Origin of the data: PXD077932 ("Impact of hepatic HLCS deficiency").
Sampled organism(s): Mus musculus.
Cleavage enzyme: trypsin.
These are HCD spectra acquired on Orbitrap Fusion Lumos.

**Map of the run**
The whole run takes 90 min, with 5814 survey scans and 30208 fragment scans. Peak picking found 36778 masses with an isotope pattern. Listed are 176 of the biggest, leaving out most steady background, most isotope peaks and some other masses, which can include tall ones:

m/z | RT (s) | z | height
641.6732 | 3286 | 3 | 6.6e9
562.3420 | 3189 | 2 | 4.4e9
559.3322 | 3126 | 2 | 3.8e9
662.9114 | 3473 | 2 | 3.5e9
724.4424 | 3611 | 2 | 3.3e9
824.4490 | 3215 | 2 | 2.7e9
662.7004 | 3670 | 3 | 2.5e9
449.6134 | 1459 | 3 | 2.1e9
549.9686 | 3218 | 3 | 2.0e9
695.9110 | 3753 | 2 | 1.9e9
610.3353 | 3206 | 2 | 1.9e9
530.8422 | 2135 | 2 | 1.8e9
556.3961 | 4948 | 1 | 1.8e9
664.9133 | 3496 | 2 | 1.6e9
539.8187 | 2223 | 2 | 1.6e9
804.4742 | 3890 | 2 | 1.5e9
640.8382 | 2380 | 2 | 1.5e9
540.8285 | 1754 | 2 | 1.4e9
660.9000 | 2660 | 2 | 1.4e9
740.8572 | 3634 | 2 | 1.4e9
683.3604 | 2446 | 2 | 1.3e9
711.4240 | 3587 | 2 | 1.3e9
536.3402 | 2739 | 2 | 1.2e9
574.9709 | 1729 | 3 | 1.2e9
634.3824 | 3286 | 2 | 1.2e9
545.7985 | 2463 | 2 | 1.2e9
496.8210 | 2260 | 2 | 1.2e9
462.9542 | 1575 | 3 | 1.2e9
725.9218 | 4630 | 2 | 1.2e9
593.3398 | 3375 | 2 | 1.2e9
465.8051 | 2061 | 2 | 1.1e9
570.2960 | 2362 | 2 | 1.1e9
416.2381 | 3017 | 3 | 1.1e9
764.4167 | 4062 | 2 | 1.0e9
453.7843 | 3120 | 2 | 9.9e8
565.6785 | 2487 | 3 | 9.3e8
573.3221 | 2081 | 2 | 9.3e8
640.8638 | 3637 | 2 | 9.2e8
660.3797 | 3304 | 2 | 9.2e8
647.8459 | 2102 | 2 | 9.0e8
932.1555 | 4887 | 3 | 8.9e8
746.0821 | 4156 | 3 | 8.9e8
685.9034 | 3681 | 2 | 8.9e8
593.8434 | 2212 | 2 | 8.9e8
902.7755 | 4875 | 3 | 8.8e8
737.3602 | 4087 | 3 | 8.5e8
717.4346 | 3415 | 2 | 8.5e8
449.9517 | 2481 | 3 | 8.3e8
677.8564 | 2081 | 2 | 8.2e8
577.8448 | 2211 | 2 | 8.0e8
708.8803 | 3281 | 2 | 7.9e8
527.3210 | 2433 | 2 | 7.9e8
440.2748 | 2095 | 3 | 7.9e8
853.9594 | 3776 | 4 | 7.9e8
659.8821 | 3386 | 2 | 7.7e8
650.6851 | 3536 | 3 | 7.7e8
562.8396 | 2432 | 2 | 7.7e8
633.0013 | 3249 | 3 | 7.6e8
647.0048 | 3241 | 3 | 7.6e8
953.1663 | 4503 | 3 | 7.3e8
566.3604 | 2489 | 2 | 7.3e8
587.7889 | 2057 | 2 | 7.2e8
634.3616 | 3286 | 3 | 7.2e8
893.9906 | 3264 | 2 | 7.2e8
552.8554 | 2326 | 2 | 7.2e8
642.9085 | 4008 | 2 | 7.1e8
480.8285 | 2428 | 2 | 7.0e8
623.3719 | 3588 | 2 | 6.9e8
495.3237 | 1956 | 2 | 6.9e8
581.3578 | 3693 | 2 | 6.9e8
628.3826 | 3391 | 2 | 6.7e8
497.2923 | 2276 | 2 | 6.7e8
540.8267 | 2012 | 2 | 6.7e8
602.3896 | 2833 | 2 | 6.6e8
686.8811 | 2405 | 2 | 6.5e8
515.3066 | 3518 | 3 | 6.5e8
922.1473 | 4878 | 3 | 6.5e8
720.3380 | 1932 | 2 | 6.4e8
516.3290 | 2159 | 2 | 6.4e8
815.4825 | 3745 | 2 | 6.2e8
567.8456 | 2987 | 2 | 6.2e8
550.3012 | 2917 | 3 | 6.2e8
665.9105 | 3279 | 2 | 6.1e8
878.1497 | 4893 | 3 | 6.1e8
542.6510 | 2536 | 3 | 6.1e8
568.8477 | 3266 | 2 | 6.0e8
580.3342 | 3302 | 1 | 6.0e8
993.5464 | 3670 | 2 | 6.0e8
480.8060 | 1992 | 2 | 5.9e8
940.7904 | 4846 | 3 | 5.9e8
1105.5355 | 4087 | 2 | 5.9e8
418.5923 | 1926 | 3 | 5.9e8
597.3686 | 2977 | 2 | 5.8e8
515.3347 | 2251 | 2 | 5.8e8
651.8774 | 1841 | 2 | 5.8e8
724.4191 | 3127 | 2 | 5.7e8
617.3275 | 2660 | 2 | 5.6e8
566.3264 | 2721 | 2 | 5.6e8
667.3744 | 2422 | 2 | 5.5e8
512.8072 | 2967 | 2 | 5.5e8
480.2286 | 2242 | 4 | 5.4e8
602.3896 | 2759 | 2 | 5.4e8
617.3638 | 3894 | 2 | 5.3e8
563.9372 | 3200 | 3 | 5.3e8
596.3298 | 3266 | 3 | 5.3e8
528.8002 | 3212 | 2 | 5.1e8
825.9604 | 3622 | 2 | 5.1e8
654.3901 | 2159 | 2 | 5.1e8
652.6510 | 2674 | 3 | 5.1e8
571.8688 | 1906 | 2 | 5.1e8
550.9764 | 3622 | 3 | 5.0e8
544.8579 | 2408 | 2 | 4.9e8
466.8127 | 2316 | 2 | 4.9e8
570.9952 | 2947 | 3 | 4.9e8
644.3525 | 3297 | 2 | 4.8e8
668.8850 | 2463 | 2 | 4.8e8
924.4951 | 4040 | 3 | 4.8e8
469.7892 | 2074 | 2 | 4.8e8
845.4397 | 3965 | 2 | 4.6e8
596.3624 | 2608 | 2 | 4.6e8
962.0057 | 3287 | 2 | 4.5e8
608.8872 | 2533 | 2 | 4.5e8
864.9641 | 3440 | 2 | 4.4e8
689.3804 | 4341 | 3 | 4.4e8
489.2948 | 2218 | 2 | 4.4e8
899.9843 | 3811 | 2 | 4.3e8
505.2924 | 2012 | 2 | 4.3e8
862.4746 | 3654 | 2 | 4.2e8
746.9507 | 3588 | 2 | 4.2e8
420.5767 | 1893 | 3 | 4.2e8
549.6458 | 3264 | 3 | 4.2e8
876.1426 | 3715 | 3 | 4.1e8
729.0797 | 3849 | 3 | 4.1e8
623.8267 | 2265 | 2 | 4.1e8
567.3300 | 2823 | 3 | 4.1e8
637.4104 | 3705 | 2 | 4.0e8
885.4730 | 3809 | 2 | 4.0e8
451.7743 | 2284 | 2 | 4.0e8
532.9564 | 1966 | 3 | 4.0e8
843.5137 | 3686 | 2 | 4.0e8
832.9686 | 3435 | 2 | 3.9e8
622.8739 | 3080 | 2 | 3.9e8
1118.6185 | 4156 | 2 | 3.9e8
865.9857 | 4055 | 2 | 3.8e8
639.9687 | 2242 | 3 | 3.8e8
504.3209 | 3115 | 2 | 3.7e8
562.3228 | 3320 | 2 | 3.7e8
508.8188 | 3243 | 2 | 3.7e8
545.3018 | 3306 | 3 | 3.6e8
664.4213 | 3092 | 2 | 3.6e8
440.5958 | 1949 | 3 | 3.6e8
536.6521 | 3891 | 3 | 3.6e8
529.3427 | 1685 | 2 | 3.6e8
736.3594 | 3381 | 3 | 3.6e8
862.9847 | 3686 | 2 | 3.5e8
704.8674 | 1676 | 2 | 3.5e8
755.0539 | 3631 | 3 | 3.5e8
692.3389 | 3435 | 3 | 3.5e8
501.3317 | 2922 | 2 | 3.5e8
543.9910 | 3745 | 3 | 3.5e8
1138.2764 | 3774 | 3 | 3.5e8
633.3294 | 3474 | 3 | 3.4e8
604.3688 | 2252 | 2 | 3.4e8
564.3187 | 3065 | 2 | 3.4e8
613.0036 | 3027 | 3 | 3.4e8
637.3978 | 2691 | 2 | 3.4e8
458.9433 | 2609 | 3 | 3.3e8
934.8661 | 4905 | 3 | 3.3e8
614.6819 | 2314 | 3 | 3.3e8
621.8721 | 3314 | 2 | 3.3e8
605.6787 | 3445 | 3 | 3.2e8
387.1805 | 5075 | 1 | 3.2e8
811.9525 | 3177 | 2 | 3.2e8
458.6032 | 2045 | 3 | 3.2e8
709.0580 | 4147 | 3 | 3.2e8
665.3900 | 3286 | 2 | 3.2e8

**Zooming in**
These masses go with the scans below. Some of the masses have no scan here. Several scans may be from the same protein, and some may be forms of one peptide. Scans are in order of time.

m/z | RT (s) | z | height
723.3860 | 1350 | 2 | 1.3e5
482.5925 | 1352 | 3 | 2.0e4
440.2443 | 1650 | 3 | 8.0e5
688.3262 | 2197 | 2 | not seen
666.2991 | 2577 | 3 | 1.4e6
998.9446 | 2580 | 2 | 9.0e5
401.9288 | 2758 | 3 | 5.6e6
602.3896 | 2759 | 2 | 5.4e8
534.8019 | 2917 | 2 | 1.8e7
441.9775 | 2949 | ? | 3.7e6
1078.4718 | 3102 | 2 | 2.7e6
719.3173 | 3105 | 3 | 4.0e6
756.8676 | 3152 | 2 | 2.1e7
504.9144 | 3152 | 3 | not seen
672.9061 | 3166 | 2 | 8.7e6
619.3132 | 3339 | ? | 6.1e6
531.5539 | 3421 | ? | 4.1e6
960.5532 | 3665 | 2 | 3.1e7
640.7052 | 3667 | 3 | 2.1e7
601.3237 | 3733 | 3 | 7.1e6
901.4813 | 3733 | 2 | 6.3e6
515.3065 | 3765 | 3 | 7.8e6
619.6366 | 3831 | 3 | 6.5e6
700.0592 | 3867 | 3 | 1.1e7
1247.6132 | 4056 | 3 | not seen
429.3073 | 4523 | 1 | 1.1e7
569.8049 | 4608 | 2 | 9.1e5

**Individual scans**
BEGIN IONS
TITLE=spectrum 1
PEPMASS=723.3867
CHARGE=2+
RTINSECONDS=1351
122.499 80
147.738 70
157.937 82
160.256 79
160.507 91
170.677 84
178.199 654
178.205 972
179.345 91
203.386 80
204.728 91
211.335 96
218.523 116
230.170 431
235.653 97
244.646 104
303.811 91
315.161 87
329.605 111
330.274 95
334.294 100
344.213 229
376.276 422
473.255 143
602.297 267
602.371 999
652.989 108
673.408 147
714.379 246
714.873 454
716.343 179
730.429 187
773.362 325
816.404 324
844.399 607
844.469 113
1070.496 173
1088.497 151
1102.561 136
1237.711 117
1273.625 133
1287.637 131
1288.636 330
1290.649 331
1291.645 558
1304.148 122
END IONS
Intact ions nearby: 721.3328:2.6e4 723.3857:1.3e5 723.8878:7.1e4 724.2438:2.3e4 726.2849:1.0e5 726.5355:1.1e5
ID: [TMT6plex]-NEENGAPEK[TMT6plex], secure
From: La ribonucleoprotein 4 (Larp4, E9Q066)
Assignments: 376.276: y1 +K[TMT6plex]; 602.371: y3 +PE; 673.408: y4 +A; 730.429: y5 +G; 844.469: y6 +N; 1102.561: y8 +EE; 344.213: b1 +[TMT6plex]-N; 473.255: b2 +E; 602.297: b3 +E; 716.343: b4 +N; 773.362: b5 +G; 844.399: b6 +A; 1070.496: b8 +PE; 816.404: a6; 714.379: precursor-H2O++; 714.873: precursor-NH3++; 230.170: intact tag

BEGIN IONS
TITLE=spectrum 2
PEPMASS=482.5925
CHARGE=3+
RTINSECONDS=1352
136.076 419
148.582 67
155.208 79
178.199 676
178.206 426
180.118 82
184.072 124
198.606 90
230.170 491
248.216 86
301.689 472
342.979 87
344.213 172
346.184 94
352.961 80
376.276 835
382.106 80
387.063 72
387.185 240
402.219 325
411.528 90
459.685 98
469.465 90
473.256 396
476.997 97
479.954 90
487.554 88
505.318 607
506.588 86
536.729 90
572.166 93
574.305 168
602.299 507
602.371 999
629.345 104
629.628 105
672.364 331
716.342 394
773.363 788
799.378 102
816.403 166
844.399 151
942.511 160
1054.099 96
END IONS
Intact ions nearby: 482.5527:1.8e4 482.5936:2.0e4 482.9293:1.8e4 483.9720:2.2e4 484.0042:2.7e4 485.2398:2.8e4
Same neutral mass as scan 1, at another charge and at about the same time. Recurring here: scan 1's b1, b2, b3, b4, b5, b6, y1 and y3.
ID: [TMT6plex]-NEENGAPEK[TMT6plex], secure
From: La ribonucleoprotein 4 (Larp4, E9Q066)
Assignments: 376.276: y1 +K[TMT6plex]; 505.318: y2 +E; 602.371: y3 +P; 301.689: y3++; 344.213: b1 +[TMT6plex]-N; 473.256: b2 +E; 602.299: b3 +E; 716.342: b4 +N; 773.363: b5 +G; 844.399: b6 +A; 574.305: a3; 816.403: a6; 230.170: intact tag

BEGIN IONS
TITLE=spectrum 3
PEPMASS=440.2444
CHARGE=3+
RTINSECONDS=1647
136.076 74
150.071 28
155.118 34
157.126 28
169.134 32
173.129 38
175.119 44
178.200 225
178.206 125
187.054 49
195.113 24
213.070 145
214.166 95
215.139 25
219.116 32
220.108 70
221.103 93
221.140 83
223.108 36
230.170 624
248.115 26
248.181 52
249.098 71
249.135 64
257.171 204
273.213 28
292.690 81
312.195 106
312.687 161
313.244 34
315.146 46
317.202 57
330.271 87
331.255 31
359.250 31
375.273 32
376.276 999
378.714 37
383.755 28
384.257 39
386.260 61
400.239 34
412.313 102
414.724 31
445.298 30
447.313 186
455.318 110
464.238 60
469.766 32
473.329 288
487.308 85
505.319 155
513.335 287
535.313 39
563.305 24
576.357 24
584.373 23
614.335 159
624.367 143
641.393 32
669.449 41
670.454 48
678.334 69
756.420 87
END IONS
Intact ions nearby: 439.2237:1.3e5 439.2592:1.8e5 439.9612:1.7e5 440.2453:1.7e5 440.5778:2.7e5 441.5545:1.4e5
ID: [TMT6plex]-AM[Dioxidation]VDQHK[TMT6plex], probable
From: Glycine dehydrogenase (decarboxylating), mitochondrial (Gldc, Q91W43)
Assignments: 376.276: y1 +K[TMT6plex]; 513.335: y2 +H; 257.171: y2++; 641.393: y3 +Q; 756.420: y4 +D; 378.714: y4++; 464.238: b2 +[TMT6plex]-AM[Dioxidation]; 563.305: b3 +V; 678.334: b4 +D; 359.250: y1-NH3; 624.367: y3-NH3; 312.687: y3-NH3++; 273.213: a1; 535.313: a3; 230.170: intact tag

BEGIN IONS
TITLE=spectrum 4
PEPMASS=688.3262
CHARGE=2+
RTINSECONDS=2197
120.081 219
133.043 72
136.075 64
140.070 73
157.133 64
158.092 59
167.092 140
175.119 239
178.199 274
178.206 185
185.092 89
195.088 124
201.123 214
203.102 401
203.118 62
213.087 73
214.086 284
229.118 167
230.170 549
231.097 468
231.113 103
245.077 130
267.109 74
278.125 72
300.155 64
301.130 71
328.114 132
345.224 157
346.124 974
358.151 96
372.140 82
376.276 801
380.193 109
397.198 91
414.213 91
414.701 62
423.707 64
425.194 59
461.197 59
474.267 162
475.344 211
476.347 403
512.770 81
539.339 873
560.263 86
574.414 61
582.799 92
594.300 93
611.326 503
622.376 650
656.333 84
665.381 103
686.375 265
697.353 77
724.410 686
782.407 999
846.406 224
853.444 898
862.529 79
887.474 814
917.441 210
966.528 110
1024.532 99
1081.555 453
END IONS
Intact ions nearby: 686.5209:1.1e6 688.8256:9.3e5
ID: TEDLAC[Carbamidomethyl]M[Oxidation]YK[TMT6plex], secure
From: Cullin-3 (Cul3, Q9JLV5)
Assignments: 376.276: y1 +K[TMT6plex]; 539.339: y2 +Y; 686.375: y3 +M[Oxidation]; 846.406: y4 +C[Carbamidomethyl]; 423.707: y4++; 917.441: y5 +A; 231.097: b2 +TE; 346.124: b3 +D; 622.376: y3-CH4SO; 782.407: y4-CH4SO; 853.444: y5-CH4SO; 966.528: y6-CH4SO; 1081.555: y7-CH4SO; 213.087: b2-H2O; 328.114: b3-H2O; 203.102: a2; 300.155: internal DLA; 133.043: Imm-C(cam); 136.075: Imm-Y; 230.170: intact tag

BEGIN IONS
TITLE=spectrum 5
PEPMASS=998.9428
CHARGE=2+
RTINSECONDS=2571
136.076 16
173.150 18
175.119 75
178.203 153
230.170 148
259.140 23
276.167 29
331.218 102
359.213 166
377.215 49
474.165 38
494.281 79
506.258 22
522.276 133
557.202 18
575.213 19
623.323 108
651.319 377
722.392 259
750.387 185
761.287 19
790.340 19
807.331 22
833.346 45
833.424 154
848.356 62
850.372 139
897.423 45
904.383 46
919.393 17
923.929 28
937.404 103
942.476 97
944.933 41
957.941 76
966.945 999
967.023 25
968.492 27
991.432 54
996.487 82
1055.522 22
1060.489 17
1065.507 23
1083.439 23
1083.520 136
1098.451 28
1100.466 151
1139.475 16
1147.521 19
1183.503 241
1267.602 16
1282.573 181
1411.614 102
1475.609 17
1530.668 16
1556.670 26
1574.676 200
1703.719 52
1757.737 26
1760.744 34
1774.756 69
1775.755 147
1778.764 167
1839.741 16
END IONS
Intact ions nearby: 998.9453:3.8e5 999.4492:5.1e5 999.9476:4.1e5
ID: [TMT6plex]-EYEVM[Oxidation]YSPSC[Carbamidomethyl]ETTR, secure
From: La ribonucleoprotein 4 (Larp4, E9Q066)
Assignments: 175.119: y1 +R; 276.167: y2 +T; 377.215: y3 +T; 506.258: y4 +E; 850.372: y7 +PSC[Carbamidomethyl]; 937.404: y8 +S; 1100.466: y9 +Y; 1475.609: y12 +EVM[Oxidation]; 359.213: b1 +[TMT6plex]-E; 522.276: b2 +Y; 651.319: b3 +E; 750.387: b4 +V; 897.423: b5 +M[Oxidation]; 1060.489: b6 +Y; 1147.521: b7 +S; 259.140: y2-NH3; 833.346: y7-NH3; 919.393: y8-H2O; 1083.439: y9-NH3; 1183.503: y10-CH4SO; 1282.573: y11-CH4SO; 1411.614: y12-CH4SO; 1574.676: y13-CH4SO; 833.424: b5-CH4SO; 996.487: b6-CH4SO; 1083.520: b7-CH4SO; 1267.602: b9-CH4SO; 1556.670: b11-CH4SO; 1703.719: b12-H2O; 331.218: a1; 494.281: a2; 623.323: a3; 722.392: a4; 966.945: precursor-CH4SO++; 474.165: internal PSC[Carbamidomethyl]E; 575.213: internal PSC[Carbamidomethyl]ET; 136.076: Imm-Y; 230.170: intact tag

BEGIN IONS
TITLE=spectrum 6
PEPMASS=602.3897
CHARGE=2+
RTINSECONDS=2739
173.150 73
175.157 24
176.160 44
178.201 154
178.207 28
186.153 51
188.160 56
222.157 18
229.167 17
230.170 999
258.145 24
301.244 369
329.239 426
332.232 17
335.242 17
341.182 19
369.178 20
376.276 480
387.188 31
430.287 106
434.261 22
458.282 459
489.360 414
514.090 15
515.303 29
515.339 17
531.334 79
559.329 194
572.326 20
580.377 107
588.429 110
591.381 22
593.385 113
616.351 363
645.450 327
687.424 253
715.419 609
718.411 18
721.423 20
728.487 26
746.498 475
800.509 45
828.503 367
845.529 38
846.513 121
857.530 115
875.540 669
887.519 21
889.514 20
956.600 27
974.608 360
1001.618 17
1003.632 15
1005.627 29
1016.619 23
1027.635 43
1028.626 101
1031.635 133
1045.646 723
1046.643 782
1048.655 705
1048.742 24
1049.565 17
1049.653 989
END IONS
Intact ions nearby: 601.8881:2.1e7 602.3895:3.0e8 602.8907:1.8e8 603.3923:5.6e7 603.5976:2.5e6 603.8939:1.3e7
ID: [TMT6plex]-VETGVLK[TMT6plex], secure
From: Elongation factor 1-alpha 1 (Eef1a1, P10126)
Assignments: 376.276: y1 +K[TMT6plex]; 489.360: y2 +L; 588.429: y3 +V; 645.450: y4 +G; 746.498: y5 +T; 875.540: y6 +E; 329.239: b1 +[TMT6plex]-V; 458.282: b2 +E; 559.329: b3 +T; 616.351: b4 +G; 715.419: b5 +V; 828.503: b6 +L; 728.487: y5-H2O; 857.530: y6-H2O; 301.244: a1; 430.287: a2; 531.334: a3; 687.424: a5; 800.509: a6; 593.385: precursor-H2O++; 258.145: internal TGV; 387.188: internal ETGV; 230.170: intact tag

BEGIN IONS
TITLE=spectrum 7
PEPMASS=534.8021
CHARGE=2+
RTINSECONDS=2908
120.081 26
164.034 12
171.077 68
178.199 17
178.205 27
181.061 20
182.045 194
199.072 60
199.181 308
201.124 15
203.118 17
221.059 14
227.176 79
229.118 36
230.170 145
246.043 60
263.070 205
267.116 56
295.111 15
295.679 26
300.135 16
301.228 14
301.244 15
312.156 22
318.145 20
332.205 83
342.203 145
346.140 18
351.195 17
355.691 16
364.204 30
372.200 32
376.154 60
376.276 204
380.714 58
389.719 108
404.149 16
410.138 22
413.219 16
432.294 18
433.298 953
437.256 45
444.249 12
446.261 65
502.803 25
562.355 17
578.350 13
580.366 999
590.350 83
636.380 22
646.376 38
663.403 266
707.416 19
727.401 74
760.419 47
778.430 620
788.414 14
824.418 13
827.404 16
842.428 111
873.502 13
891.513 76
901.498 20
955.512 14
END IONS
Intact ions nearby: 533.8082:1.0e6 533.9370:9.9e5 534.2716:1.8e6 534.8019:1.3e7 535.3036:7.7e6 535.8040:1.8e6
ID: ILDM[Oxidation]FGK[TMT6plex], secure
From: GTPase IMAP family member 4 (Gimap4, Q99JY3)
Assignments: 376.276: y1 +K[TMT6plex]; 433.298: y2 +G; 580.366: y3 +F; 727.401: y4 +M[Oxidation]; 364.204: y4++; 842.428: y5 +D; 955.512: y6 +L; 227.176: b2 +IL; 342.203: b3 +D; 562.355: y3-H2O; 663.403: y4-CH4SO; 332.205: y4-CH4SO++; 355.691: y4-NH3++; 778.430: y5-CH4SO; 824.418: y5-H2O; 891.513: y6-CH4SO; 199.181: a2; 502.803: precursor-CH4SO++; 201.124: internal LD-CO; 229.118: internal LD; 263.070: internal DM[Oxidation]; 267.116: internal M[Oxidation]F-CO; 295.111: internal M[Oxidation]F; 376.154: internal LDM[Oxidation]; 410.138: internal DM[Oxidation]F; 120.081: Imm-F; 230.170: intact tag

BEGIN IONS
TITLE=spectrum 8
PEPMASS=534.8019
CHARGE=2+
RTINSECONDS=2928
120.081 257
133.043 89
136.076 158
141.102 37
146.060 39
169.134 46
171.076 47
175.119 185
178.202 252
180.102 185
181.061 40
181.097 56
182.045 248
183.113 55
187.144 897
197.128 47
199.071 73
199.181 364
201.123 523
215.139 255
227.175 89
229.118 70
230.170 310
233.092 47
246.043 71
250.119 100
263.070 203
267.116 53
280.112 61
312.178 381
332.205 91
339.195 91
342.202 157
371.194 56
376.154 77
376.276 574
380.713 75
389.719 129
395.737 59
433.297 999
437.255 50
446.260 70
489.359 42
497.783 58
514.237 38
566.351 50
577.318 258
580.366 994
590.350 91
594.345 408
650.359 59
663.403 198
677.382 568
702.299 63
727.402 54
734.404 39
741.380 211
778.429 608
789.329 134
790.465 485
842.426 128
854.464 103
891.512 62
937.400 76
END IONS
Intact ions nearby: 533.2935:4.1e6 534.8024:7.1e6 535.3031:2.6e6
The same precursor as scan 7 and at about the same time. Shared peaks include scan 7's b2, b3, y1, y2, y3, y4 and y5.
ID: ILDM[Oxidation]FGK[TMT6plex], secure
From: GTPase IMAP family member 4 (Gimap4, Q99JY3)
Assignments: 376.276: y1 +K[TMT6plex]; 433.297: y2 +G; 580.366: y3 +F; 727.402: y4 +M[Oxidation]; 842.426: y5 +D; 227.175: b2 +IL; 342.202: b3 +D; 663.403: y4-CH4SO; 778.429: y5-CH4SO; 891.512: y6-CH4SO; 199.181: a2; 376.154: internal LDM[Oxidation]; 120.081: Imm-F; 230.170: intact tag

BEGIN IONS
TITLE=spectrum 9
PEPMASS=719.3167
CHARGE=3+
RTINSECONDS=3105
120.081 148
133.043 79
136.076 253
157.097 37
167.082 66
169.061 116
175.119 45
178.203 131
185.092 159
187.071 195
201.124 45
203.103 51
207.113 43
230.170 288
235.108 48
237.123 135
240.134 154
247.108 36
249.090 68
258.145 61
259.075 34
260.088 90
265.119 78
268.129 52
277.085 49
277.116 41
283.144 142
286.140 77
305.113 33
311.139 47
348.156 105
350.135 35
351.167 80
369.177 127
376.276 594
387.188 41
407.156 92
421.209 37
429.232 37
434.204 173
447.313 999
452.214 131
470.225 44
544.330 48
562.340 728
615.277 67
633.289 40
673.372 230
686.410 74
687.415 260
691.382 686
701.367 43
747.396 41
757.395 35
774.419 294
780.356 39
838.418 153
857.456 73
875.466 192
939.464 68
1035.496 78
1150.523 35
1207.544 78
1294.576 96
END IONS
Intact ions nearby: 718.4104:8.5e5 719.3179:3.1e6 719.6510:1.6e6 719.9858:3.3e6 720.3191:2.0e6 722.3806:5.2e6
ID: EGVTTYFSGDC[Carbamidomethyl]TM[Oxidation]EDAK[TMT6plex], secure
From: Dipeptidyl peptidase 3 (Dpp3, Q99KK7)
Assignments: 376.276: y1 +K[TMT6plex]; 447.313: y2 +A; 562.340: y3 +D; 691.382: y4 +E; 838.418: y5 +M[Oxidation]; 939.464: y6 +T; 187.071: b2 +EG; 286.140: b3 +V; 387.188: b4 +T; 544.330: y3-H2O; 673.372: y4-H2O; 774.419: y5-CH4SO; 875.466: y6-CH4SO; 1035.496: y7-CH4SO; 1150.523: y8-CH4SO; 1207.544: y9-CH4SO; 1294.576: y10-CH4SO; 169.061: b2-H2O; 268.129: b3-H2O; 369.177: b4-H2O; 470.225: b5-H2O; 633.289: b6-H2O; 780.356: b7-H2O; 258.145: a3; 157.097: internal GV; 185.092: internal TT-H2O; 201.124: internal VT; 203.103: internal TT; 207.113: internal FS-CO; 235.108: internal FS; 237.123: internal TY-CO; 247.108: internal TY-H2O; 249.090: internal TM[Oxidation]; 259.075: internal M[Oxidation]E-H2O; 260.088: internal SGD; 265.119: internal TY; 277.085: internal M[Oxidation]E; 283.144: internal YF-CO; 311.139: internal YF; 407.156: internal FSGD; 120.081: Imm-F; 133.043: Imm-C(cam); 136.076: Imm-Y; 230.170: intact tag

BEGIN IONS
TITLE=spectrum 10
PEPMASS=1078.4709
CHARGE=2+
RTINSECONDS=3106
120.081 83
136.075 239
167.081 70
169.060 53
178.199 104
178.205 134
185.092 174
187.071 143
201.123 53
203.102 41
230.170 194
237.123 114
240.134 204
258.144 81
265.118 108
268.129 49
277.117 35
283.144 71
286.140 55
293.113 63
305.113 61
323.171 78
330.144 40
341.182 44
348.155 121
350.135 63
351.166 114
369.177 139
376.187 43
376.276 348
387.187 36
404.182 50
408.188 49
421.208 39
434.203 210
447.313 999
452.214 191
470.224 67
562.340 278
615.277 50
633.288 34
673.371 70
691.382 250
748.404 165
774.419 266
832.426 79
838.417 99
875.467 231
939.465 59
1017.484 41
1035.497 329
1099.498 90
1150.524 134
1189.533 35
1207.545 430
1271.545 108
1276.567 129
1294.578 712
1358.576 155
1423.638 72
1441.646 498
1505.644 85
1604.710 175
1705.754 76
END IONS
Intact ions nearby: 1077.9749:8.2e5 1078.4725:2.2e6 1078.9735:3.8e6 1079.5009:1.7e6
Same neutral mass as scan 9, at another charge and at about the same time. The peaks in common include scan 9's b3, b4, y1, y2, y3, y4, y5 and y6.
ID: EGVTTYFSGDC[Carbamidomethyl]TM[Oxidation]EDAK[TMT6plex], secure
From: Dipeptidyl peptidase 3 (Dpp3, Q99KK7)
Assignments: 376.276: y1 +K[TMT6plex]; 447.313: y2 +A; 562.340: y3 +D; 691.382: y4 +E; 838.417: y5 +M[Oxidation]; 939.465: y6 +T; 1099.498: y7 +C[Carbamidomethyl]; 1271.545: y9 +GD; 1358.576: y10 +S; 1505.644: y11 +F; 187.071: b2 +EG; 286.140: b3 +V; 387.187: b4 +T; 673.371: y4-H2O; 774.419: y5-CH4SO; 875.467: y6-CH4SO; 1035.497: y7-CH4SO; 1150.524: y8-CH4SO; 1207.545: y9-CH4SO; 1294.578: y10-CH4SO; 1441.646: y11-CH4SO; 1604.710: y12-CH4SO; 1705.754: y13-CH4SO; 169.060: b2-H2O; 268.129: b3-H2O; 369.177: b4-H2O; 470.224: b5-H2O; 633.288: b6-H2O; 258.144: a3; 120.081: Imm-F; 136.075: Imm-Y; 230.170: intact tag

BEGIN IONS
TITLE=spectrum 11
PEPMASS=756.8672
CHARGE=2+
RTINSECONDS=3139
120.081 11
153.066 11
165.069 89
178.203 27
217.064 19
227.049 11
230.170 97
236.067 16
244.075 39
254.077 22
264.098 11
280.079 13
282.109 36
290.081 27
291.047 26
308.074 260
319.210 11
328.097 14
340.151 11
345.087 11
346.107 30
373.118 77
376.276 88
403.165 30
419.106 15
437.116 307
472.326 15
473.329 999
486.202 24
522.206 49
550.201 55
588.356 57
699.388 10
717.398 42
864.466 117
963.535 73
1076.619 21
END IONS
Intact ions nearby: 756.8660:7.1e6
ID: M[Oxidation]C[Carbamidomethyl]EIVFEDPK[TMT6plex], secure
From: Bifunctional glutamate/proline--tRNA ligase (Eprs1, Q8CGC7)
Assignments: 376.276: y1 +K[TMT6plex]; 473.329: y2 +P; 588.356: y3 +D; 717.398: y4 +E; 864.466: y5 +F; 963.535: y6 +V; 1076.619: y7 +I; 308.074: b2 +M[Oxidation]C[Carbamidomethyl]; 437.116: b3 +E; 550.201: b4 +I; 699.388: y4-H2O; 244.075: b2-CH4SO; 373.118: b3-CH4SO; 419.106: b3-H2O; 486.202: b4-CH4SO; 280.079: a2; 522.206: a4; 290.081: internal C[Carbamidomethyl]E; 403.165: internal C[Carbamidomethyl]EI; 120.081: Imm-F; 230.170: intact tag

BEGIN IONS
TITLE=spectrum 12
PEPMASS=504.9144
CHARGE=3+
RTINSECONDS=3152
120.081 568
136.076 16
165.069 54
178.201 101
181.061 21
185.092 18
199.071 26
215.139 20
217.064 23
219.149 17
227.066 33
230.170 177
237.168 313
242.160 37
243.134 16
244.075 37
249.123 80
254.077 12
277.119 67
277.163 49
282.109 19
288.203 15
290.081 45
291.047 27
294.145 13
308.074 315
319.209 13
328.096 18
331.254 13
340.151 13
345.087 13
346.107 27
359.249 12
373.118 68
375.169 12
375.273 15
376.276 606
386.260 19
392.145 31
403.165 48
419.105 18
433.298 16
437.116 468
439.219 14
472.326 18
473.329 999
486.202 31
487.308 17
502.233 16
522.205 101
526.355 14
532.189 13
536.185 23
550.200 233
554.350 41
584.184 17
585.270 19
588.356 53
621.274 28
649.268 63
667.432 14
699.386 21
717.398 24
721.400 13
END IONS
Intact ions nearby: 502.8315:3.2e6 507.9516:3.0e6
The same neutral mass as scan 11, in a different charge state and at about the same time. The peaks in common include scan 11's b2, b3, b4, y1, y2, y3 and y4.
ID: M[Oxidation]C[Carbamidomethyl]EIVFEDPK[TMT6plex], secure
From: Bifunctional glutamate/proline--tRNA ligase (Eprs1, Q8CGC7)
Assignments: 376.276: y1 +K[TMT6plex]; 473.329: y2 +P; 237.168: y2++; 588.356: y3 +D; 717.398: y4 +E; 308.074: b2 +M[Oxidation]C[Carbamidomethyl]; 437.116: b3 +E; 550.200: b4 +I; 649.268: b5 +V; 359.249: y1-NH3; 699.386: y4-H2O; 244.075: b2-CH4SO; 373.118: b3-CH4SO; 419.105: b3-H2O; 486.202: b4-CH4SO; 532.189: b4-H2O; 585.270: b5-CH4SO; 522.205: a4; 621.274: a5; 215.139: internal EI-CO; 243.134: internal EI; 249.123: internal FE-CO; 277.119: internal FE; 290.081: internal C[Carbamidomethyl]E; 392.145: internal FED; 403.165: internal C[Carbamidomethyl]EI; 502.233: internal C[Carbamidomethyl]EIV; 120.081: Imm-F; 230.170: intact tag

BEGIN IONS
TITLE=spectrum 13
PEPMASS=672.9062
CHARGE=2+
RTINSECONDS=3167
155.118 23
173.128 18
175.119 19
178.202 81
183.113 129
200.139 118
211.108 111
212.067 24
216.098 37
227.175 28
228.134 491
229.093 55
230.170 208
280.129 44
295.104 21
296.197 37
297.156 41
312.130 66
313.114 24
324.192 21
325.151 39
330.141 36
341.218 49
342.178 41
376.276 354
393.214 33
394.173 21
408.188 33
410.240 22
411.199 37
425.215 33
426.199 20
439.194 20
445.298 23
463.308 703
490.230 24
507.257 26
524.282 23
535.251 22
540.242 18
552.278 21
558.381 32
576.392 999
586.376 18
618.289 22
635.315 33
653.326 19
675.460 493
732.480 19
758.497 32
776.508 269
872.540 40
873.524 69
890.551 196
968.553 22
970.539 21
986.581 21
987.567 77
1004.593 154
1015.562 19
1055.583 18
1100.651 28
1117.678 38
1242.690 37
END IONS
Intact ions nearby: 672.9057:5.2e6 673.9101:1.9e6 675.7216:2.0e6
ID: LNLNNTVLSK[TMT6plex], secure
From: Bifunctional glutamate/proline--tRNA ligase (Eprs1, Q8CGC7)
Assignments: 376.276: y1 +K[TMT6plex]; 463.308: y2 +S; 576.392: y3 +L; 675.460: y4 +V; 776.508: y5 +T; 890.551: y6 +N; 1004.593: y7 +N; 1117.678: y8 +L; 228.134: b2 +LN; 341.218: b3 +L; 445.298: y2-H2O; 558.381: y3-H2O; 758.497: y5-H2O; 872.540: y6-H2O; 873.524: y6-NH3; 986.581: y7-H2O; 987.567: y7-NH3; 1100.651: y8-NH3; 211.108: b2-NH3; 324.192: b3-NH3; 552.278: b5-NH3; 653.326: b6-NH3; 200.139: a2; 216.098: internal NT; 229.093: internal NN; 312.130: internal NNT-H2O; 330.141: internal NNT; 342.178: internal NLN; 230.170: intact tag

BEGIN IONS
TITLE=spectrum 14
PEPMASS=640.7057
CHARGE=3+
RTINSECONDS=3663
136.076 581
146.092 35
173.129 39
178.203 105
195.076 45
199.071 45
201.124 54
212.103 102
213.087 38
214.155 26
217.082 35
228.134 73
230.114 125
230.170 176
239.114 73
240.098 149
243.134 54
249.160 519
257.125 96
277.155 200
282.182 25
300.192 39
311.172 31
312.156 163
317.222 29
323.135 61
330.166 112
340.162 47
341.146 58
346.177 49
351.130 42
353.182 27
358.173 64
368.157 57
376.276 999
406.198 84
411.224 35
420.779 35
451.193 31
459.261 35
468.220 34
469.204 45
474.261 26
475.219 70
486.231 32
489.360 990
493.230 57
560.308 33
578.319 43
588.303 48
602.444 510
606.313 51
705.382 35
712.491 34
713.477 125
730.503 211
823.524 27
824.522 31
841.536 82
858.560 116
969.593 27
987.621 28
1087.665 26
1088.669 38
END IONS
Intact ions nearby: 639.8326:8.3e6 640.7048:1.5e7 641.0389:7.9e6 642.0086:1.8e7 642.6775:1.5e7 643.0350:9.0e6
ID: YLESLVQTQQQLIK[TMT6plex], secure
From: Sorting nexin-2 (Snx2, Q9CWK8)
Assignments: 376.276: y1 +K[TMT6plex]; 489.360: y2 +I; 602.444: y3 +L; 730.503: y4 +Q; 858.560: y5 +Q; 1087.665: y7 +TQ; 277.155: b2 +YL; 406.198: b3 +E; 493.230: b4 +S; 606.313: b5 +L; 705.382: b6 +V; 712.491: y4-H2O; 713.477: y4-NH3; 841.536: y5-NH3; 969.593: y6-NH3; 475.219: b4-H2O; 588.303: b5-H2O; 249.160: a2; 578.319: a5; 173.129: internal SL-CO; 199.071: internal ES-H2O; 201.124: internal SL; 212.103: internal QT-H2O; 217.082: internal ES; 228.134: internal VQ; 230.114: internal QT; 243.134: internal LE; 257.125: internal QQ; 282.182: internal SLV-H2O; 300.192: internal SLV; 312.156: internal LES-H2O; 330.166: internal LES; 340.162: internal QTQ-H2O; 358.173: internal QTQ; 486.231: internal QTQQ; 136.076: Imm-Y; 230.170: intact tag

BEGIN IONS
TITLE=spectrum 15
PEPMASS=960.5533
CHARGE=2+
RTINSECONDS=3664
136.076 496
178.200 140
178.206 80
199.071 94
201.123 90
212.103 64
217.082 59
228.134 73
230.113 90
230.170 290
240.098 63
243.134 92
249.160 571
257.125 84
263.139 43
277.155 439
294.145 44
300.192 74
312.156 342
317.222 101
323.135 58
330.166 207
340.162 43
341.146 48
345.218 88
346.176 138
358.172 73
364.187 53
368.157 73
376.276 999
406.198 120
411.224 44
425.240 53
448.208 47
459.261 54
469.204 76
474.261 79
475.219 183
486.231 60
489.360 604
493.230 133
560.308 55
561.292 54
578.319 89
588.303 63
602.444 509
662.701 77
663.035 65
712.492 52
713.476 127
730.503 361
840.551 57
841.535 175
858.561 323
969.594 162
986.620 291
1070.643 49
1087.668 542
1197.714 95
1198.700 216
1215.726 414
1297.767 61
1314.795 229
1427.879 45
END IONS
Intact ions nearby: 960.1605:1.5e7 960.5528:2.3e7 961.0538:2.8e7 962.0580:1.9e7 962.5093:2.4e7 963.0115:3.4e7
Same neutral mass as scan 14, at another charge and at about the same time. Recurring here: that scan's b3, b4, y1, y2, y3, y4, y5 and y7.
ID: YLESLVQTQQQLIK[TMT6plex], secure
From: Sorting nexin-2 (Snx2, Q9CWK8)
Assignments: 376.276: y1 +K[TMT6plex]; 489.360: y2 +I; 602.444: y3 +L; 730.503: y4 +Q; 858.561: y5 +Q; 986.620: y6 +Q; 1087.668: y7 +T; 1215.726: y8 +Q; 1314.795: y9 +V; 1427.879: y10 +L; 277.155: b2 +YL; 406.198: b3 +E; 493.230: b4 +S; 712.492: y4-H2O; 713.476: y4-NH3; 841.535: y5-NH3; 969.594: y6-NH3; 1070.643: y7-NH3; 1197.714: y8-H2O; 1198.700: y8-NH3; 1297.767: y9-NH3; 475.219: b4-H2O; 588.303: b5-H2O; 249.160: a2; 199.071: internal ES-H2O; 201.123: internal SL; 212.103: internal QT-H2O; 217.082: internal ES; 228.134: internal VQ; 230.113: internal QT; 243.134: internal LE; 257.125: internal QQ; 300.192: internal SLV; 312.156: internal LES-H2O; 330.166: internal LES; 340.162: internal QTQ-H2O; 358.172: internal QTQ; 486.231: internal QTQQ; 136.076: Imm-Y; 230.170: intact tag

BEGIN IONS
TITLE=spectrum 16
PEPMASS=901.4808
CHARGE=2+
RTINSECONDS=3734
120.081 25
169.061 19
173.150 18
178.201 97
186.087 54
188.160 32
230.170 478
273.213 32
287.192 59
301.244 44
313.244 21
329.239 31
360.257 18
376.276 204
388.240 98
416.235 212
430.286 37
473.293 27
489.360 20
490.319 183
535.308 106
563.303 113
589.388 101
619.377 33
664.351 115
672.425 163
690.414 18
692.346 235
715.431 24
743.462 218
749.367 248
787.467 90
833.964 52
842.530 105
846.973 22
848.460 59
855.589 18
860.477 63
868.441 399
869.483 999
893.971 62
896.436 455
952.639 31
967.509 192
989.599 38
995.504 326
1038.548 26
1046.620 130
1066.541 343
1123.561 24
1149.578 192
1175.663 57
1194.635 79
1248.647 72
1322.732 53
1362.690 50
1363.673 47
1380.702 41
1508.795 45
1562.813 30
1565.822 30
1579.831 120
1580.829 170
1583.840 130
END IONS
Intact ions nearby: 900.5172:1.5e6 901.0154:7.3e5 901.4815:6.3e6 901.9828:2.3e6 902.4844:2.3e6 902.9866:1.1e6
ID: [TMT6plex]-GEFEGFVAM[Oxidation]VNK[TMT6plex], secure
From: Dipeptidyl peptidase 3 (Dpp3, Q99KK7)
Assignments: 376.276: y1 +K[TMT6plex]; 490.319: y2 +N; 589.388: y3 +V; 287.192: b1 +[TMT6plex]-G; 416.235: b2 +E; 563.303: b3 +F; 692.346: b4 +E; 749.367: b5 +G; 896.436: b6 +F; 995.504: b7 +V; 1066.541: b8 +A; 473.293: y2-NH3; 672.425: y4-CH4SO; 743.462: y5-CH4SO; 842.530: y6-CH4SO; 989.599: y7-CH4SO; 1046.620: y8-CH4SO; 1175.663: y9-CH4SO; 1322.732: y10-CH4SO; 1149.578: b9-CH4SO; 1248.647: b10-CH4SO; 1362.690: b11-CH4SO; 388.240: a2; 535.308: a3; 664.351: a4; 868.441: a6; 967.509: a7; 1038.548: a8; 869.483: precursor-CH4SO++; 120.081: Imm-F; 230.170: intact tag

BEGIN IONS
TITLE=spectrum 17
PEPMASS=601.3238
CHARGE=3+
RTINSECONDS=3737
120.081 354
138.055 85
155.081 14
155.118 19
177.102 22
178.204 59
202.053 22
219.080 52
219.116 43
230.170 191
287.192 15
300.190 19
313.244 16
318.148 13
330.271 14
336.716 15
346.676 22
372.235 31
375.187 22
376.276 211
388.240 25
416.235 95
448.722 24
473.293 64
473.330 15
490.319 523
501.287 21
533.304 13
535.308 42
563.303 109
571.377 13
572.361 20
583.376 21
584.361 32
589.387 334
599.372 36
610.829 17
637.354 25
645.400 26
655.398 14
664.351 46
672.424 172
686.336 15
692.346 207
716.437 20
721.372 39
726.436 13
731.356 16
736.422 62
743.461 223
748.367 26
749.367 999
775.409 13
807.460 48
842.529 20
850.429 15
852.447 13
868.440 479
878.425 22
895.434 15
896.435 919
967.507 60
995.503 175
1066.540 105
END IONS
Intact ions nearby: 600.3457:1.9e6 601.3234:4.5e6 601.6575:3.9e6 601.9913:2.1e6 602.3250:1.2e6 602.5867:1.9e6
Same neutral mass as scan 16, at another charge and at about the same time. Shared peaks include scan 16's b4, b5, b6, b7, b8, y1, y2 and y3.
ID: [TMT6plex]-GEFEGFVAM[Oxidation]VNK[TMT6plex], secure
From: Dipeptidyl peptidase 3 (Dpp3, Q99KK7)
Assignments: 376.276: y1 +K[TMT6plex]; 490.319: y2 +N; 589.387: y3 +V; 736.422: y4 +M[Oxidation]; 807.460: y5 +A; 287.192: b1 +[TMT6plex]-G; 416.235: b2 +E; 563.303: b3 +F; 692.346: b4 +E; 749.367: b5 +G; 896.435: b6 +F; 995.503: b7 +V; 1066.540: b8 +A; 473.293: y2-NH3; 571.377: y3-H2O; 572.361: y3-NH3; 672.424: y4-CH4SO; 743.461: y5-CH4SO; 842.529: y6-CH4SO; 731.356: b5-H2O; 878.425: b6-H2O; 388.240: a2; 535.308: a3; 664.351: a4; 721.372: a5; 868.440: a6; 967.507: a7; 219.080: internal AM[Oxidation]; 318.148: internal VAM[Oxidation]; 120.081: Imm-F; 230.170: intact tag

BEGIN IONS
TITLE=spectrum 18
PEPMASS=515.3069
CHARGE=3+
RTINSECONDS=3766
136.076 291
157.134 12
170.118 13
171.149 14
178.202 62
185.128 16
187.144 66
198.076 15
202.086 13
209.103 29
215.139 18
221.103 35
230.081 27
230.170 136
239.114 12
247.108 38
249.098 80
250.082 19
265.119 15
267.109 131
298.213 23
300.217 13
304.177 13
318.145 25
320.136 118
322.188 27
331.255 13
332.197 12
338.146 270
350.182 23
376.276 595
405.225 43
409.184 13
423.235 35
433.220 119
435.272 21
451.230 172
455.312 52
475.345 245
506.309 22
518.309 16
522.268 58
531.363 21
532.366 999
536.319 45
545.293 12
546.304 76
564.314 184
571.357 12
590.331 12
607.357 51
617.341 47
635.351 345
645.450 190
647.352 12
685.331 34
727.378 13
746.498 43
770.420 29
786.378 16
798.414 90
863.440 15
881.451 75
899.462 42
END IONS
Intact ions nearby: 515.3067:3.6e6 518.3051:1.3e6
ID: EHALLAYTLGVK[TMT6plex], secure
From: Elongation factor 1-alpha 1 (Eef1a1, P10126) (or a close relative)
Assignments: 376.276: y1 +K[TMT6plex]; 475.345: y2 +V; 532.366: y3 +G; 645.450: y4 +L; 746.498: y5 +T; 267.109: b2 +EH; 338.146: b3 +A; 451.230: b4 +L; 564.314: b5 +L; 635.351: b6 +A; 798.414: b7 +Y; 899.462: b8 +T; 249.098: b2-H2O; 320.136: b3-H2O; 433.220: b4-H2O; 546.304: b5-H2O; 617.341: b6-H2O; 881.451: b8-H2O; 239.114: a2; 423.235: a4; 536.319: a5; 607.357: a6; 770.420: a7; 157.134: internal AL-CO; 185.128: internal AL; 187.144: internal TL-CO; 209.103: internal HA; 215.139: internal TL; 247.108: internal YT-H2O; 265.119: internal YT; 298.213: internal ALL; 322.188: internal HAL; 435.272: internal HALL; 136.076: Imm-Y; 230.170: intact tag

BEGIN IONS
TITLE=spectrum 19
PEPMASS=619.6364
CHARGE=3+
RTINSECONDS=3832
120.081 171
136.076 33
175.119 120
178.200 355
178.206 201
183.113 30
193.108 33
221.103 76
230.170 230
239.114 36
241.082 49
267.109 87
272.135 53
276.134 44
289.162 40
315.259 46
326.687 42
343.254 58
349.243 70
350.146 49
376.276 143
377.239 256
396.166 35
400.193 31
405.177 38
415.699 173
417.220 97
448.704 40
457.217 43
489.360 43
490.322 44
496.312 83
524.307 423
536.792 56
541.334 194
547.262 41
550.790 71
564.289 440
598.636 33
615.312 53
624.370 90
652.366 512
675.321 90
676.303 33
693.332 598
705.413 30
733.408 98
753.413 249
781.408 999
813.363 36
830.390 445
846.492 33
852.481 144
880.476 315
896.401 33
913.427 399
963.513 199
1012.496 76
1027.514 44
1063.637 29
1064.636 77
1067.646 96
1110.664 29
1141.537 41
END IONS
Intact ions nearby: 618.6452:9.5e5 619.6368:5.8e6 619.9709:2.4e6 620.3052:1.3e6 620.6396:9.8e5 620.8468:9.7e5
ID: [TMT6plex]-FFQEVM[Oxidation]HEFQNR, secure
From: GTPase IMAP family member 4 (Gimap4, Q99JY3)
Assignments: 175.119: y1 +R; 289.162: y2 +N; 417.220: y3 +Q; 564.289: y4 +F; 693.332: y5 +E; 830.390: y6 +H; 415.699: y6++; 377.239: b1 +[TMT6plex]-F; 524.307: b2 +F; 652.366: b3 +Q; 781.408: b4 +E; 880.476: b5 +V; 1027.514: b6 +M[Oxidation]; 272.135: y2-NH3; 400.193: y3-NH3; 547.262: y4-NH3; 675.321: y5-H2O; 676.303: y5-NH3; 813.363: y6-NH3; 913.427: y7-CH4SO; 1012.496: y8-CH4SO; 1141.537: y9-CH4SO; 963.513: b6-CH4SO; 349.243: a1; 496.312: a2; 624.370: a3; 753.413: a4; 852.481: a5; 239.114: internal HE-CO; 267.109: internal HE; 276.134: internal FQ; 405.177: internal FQE; 120.081: Imm-F; 230.170: intact tag

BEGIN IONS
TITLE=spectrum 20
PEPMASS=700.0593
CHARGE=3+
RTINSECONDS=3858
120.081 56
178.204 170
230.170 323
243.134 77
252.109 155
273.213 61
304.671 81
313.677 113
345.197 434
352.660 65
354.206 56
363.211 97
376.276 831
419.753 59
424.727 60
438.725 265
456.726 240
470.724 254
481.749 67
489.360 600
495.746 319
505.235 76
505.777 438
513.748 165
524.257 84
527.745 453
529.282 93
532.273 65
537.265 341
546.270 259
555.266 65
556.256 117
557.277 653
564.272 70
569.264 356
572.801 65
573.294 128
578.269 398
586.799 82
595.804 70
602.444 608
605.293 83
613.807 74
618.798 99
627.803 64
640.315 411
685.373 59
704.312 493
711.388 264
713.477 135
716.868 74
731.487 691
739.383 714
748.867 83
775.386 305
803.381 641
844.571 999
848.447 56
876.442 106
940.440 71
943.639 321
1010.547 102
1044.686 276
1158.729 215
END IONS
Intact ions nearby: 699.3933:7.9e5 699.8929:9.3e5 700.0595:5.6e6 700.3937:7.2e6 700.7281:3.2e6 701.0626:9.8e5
ID: [TMT6plex]-DPDM[Oxidation]VHNTVLELIK[TMT6plex], secure
From: 2,4-dienoyl-CoA reductase [(3E)-enoyl-CoA-producing], mitochondrial (Decr1, Q9CQ62)
Assignments: 376.276: y1 +K[TMT6plex]; 489.360: y2 +I; 602.444: y3 +L; 731.487: y4 +E; 844.571: y5 +L; 943.639: y6 +V; 1044.686: y7 +T; 1158.729: y8 +N; 345.197: b1 +[TMT6plex]-D; 557.277: b3 +PD; 704.312: b4 +M[Oxidation]; 803.381: b5 +V; 940.440: b6 +H; 470.724: b6++; 527.745: b7++ +N; 578.269: b8++ +T; 627.803: b9++ +V; 748.867: b11++ +LE; 713.477: y4-H2O; 640.315: b4-CH4SO; 739.383: b5-CH4SO; 876.442: b6-CH4SO; 569.264: b8-H2O++; 618.798: b9-H2O++; 529.282: a3; 775.386: a5; 243.134: internal LE; 252.109: internal HN; 230.170: intact tag

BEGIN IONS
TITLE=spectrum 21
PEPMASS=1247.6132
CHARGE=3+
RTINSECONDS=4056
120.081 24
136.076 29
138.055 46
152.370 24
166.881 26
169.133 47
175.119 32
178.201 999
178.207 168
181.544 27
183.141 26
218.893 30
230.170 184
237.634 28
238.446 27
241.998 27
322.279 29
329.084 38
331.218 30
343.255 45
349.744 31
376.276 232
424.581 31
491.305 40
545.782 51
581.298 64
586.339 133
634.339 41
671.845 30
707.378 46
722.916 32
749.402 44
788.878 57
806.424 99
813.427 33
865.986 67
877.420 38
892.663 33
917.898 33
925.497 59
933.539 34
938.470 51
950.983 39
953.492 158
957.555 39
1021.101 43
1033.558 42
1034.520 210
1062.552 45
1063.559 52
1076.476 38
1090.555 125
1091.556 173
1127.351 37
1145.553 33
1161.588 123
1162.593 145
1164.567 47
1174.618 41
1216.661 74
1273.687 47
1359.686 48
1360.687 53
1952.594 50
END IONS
ID: [TMT6plex]-LQDYGFHAPTM[Oxidation]SWPVAGTLM[Oxidation]IEPTESEDK[TMT6plex], probable
From: Glycine dehydrogenase (decarboxylating), mitochondrial (Gldc, Q91W43)
Assignments: 376.276: y1 +K[TMT6plex]; 491.305: y2 +D; 707.378: y4 +SE; 1034.520: y7 +PTE; 343.255: b1 +[TMT6plex]-L; 586.339: b3 +QD; 749.402: b4 +Y; 806.424: b5 +G; 953.492: b6 +F; 1090.555: b7 +H; 545.782: b7++; 1161.588: b8 +A; 581.298: b8++; 1359.686: b10 +PT; 1145.553: y8-H2O; 925.497: a6; 1062.552: a7; 120.081: Imm-F; 136.076: Imm-Y; 230.170: intact tag; 1063.559: a7 13C; 1162.593: b8 13C; 1360.687: b10 13C

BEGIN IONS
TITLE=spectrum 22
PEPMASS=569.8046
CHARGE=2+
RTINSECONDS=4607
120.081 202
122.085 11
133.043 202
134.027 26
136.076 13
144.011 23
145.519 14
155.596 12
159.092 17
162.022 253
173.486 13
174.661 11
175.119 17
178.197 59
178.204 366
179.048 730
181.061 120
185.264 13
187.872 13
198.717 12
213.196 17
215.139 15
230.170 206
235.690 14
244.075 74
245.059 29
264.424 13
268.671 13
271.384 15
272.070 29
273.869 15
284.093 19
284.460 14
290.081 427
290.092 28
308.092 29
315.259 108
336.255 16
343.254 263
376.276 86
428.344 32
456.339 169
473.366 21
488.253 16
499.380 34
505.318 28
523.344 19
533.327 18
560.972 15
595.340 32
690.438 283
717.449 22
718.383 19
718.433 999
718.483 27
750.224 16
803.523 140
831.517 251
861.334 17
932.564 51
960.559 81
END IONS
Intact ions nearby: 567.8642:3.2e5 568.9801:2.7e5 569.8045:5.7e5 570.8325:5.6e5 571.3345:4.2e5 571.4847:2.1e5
ID: [TMT6plex]-LIDFLEC[Carbamidomethyl], probable
From: Probable ATP-dependent RNA helicase DDX5 (Ddx5, Q61656)
Assignments: 179.048: y1 +C[Carbamidomethyl]; 308.092: y2 +E; 343.254: b1 +[TMT6plex]-L; 456.339: b2 +I; 718.433: b4 +DF; 831.517: b5 +L; 960.559: b6 +E; 290.081: y2-H2O; 315.259: a1; 428.344: a2; 690.438: a4; 803.523: a5; 932.564: a6; 120.081: Imm-F; 133.043: Imm-C(cam); 230.170: intact tag

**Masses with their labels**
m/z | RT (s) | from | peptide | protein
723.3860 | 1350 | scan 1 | [TMT6plex]-NEENGAPEK[TMT6plex] | Larp4
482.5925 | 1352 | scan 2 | [TMT6plex]-NEENGAPEK[TMT6plex] | Larp4
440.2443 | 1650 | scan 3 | [TMT6plex]-AM[Dioxidation]VDQHK[TMT6plex] | Gldc
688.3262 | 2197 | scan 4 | TEDLAC[Carbamidomethyl]M[Oxidation]YK[TMT6plex] | Cul3
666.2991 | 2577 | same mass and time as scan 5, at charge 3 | [TMT6plex]-EYEVM[Oxidation]YSPSC[Carbamidomethyl]ETTR | Larp4
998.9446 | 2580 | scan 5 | [TMT6plex]-EYEVM[Oxidation]YSPSC[Carbamidomethyl]ETTR | Larp4
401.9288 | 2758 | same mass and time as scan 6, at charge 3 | [TMT6plex]-VETGVLK[TMT6plex] | Eef1a1
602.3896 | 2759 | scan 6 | [TMT6plex]-VETGVLK[TMT6plex] | Eef1a1
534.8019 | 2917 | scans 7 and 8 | ILDM[Oxidation]FGK[TMT6plex] | Gimap4
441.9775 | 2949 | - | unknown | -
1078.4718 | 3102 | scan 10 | EGVTTYFSGDC[Carbamidomethyl]TM[Oxidation]EDAK[TMT6plex] | Dpp3
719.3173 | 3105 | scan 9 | EGVTTYFSGDC[Carbamidomethyl]TM[Oxidation]EDAK[TMT6plex] | Dpp3
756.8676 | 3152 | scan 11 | M[Oxidation]C[Carbamidomethyl]EIVFEDPK[TMT6plex] | Eprs1
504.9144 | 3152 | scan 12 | M[Oxidation]C[Carbamidomethyl]EIVFEDPK[TMT6plex] | Eprs1
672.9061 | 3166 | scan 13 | LNLNNTVLSK[TMT6plex] | Eprs1
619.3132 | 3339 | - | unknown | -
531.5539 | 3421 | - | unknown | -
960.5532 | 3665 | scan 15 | YLESLVQTQQQLIK[TMT6plex] | Snx2
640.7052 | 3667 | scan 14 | YLESLVQTQQQLIK[TMT6plex] | Snx2
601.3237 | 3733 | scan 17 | [TMT6plex]-GEFEGFVAM[Oxidation]VNK[TMT6plex] | Dpp3
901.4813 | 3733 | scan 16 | [TMT6plex]-GEFEGFVAM[Oxidation]VNK[TMT6plex] | Dpp3
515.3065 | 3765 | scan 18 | EHALLAYTLGVK[TMT6plex] | Eef1a1 (or a close relative)
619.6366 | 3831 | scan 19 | [TMT6plex]-FFQEVM[Oxidation]HEFQNR | Gimap4
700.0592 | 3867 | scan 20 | [TMT6plex]-DPDM[Oxidation]VHNTVLELIK[TMT6plex] | Decr1
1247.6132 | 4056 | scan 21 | [TMT6plex]-LQDYGFHAPTM[Oxidation]SWPVAGTLM[Oxidation]IEPTESEDK[TMT6plex] | Gldc
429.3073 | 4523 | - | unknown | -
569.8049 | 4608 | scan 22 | [TMT6plex]-LIDFLEC[Carbamidomethyl] | Ddx5

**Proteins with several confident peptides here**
- Scans 1, 2 and 5: 2 peptides of La ribonucleoprotein 4 (Larp4, E9Q066). These scans cover residues 62-75 and 645-653 of its 718 residues.
- Scans 3 and 21: 2 peptides of Glycine dehydrogenase (decarboxylating), mitochondrial (Gldc, Q91W43). These scans cover residues 688-694 and 890-918 of its 1025 residues.
- Scans 6 and 18: 2 peptides of Elongation factor 1-alpha 1 (Eef1a1, P10126). These scans cover residues 135-146 and 267-273 of its 462 residues. 1 of the peptides could also come from a close relative.
- Scans 7, 8 and 19: 2 peptides of GTPase IMAP family member 4 (Gimap4, Q99JY3). These scans cover residues 137-143 and 174-185 of its 328 residues.
- Scans 9, 10, 16 and 17: 2 peptides of Dipeptidyl peptidase 3 (Dpp3, Q99KK7). These scans cover residues 166-182 and 326-337 of its 738 residues.
- Scans 11, 12 and 13: 2 peptides of Bifunctional glutamate/proline--tRNA ligase (Eprs1, Q8CGC7). These scans cover residues 426-435 and 1251-1260 of its 1512 residues.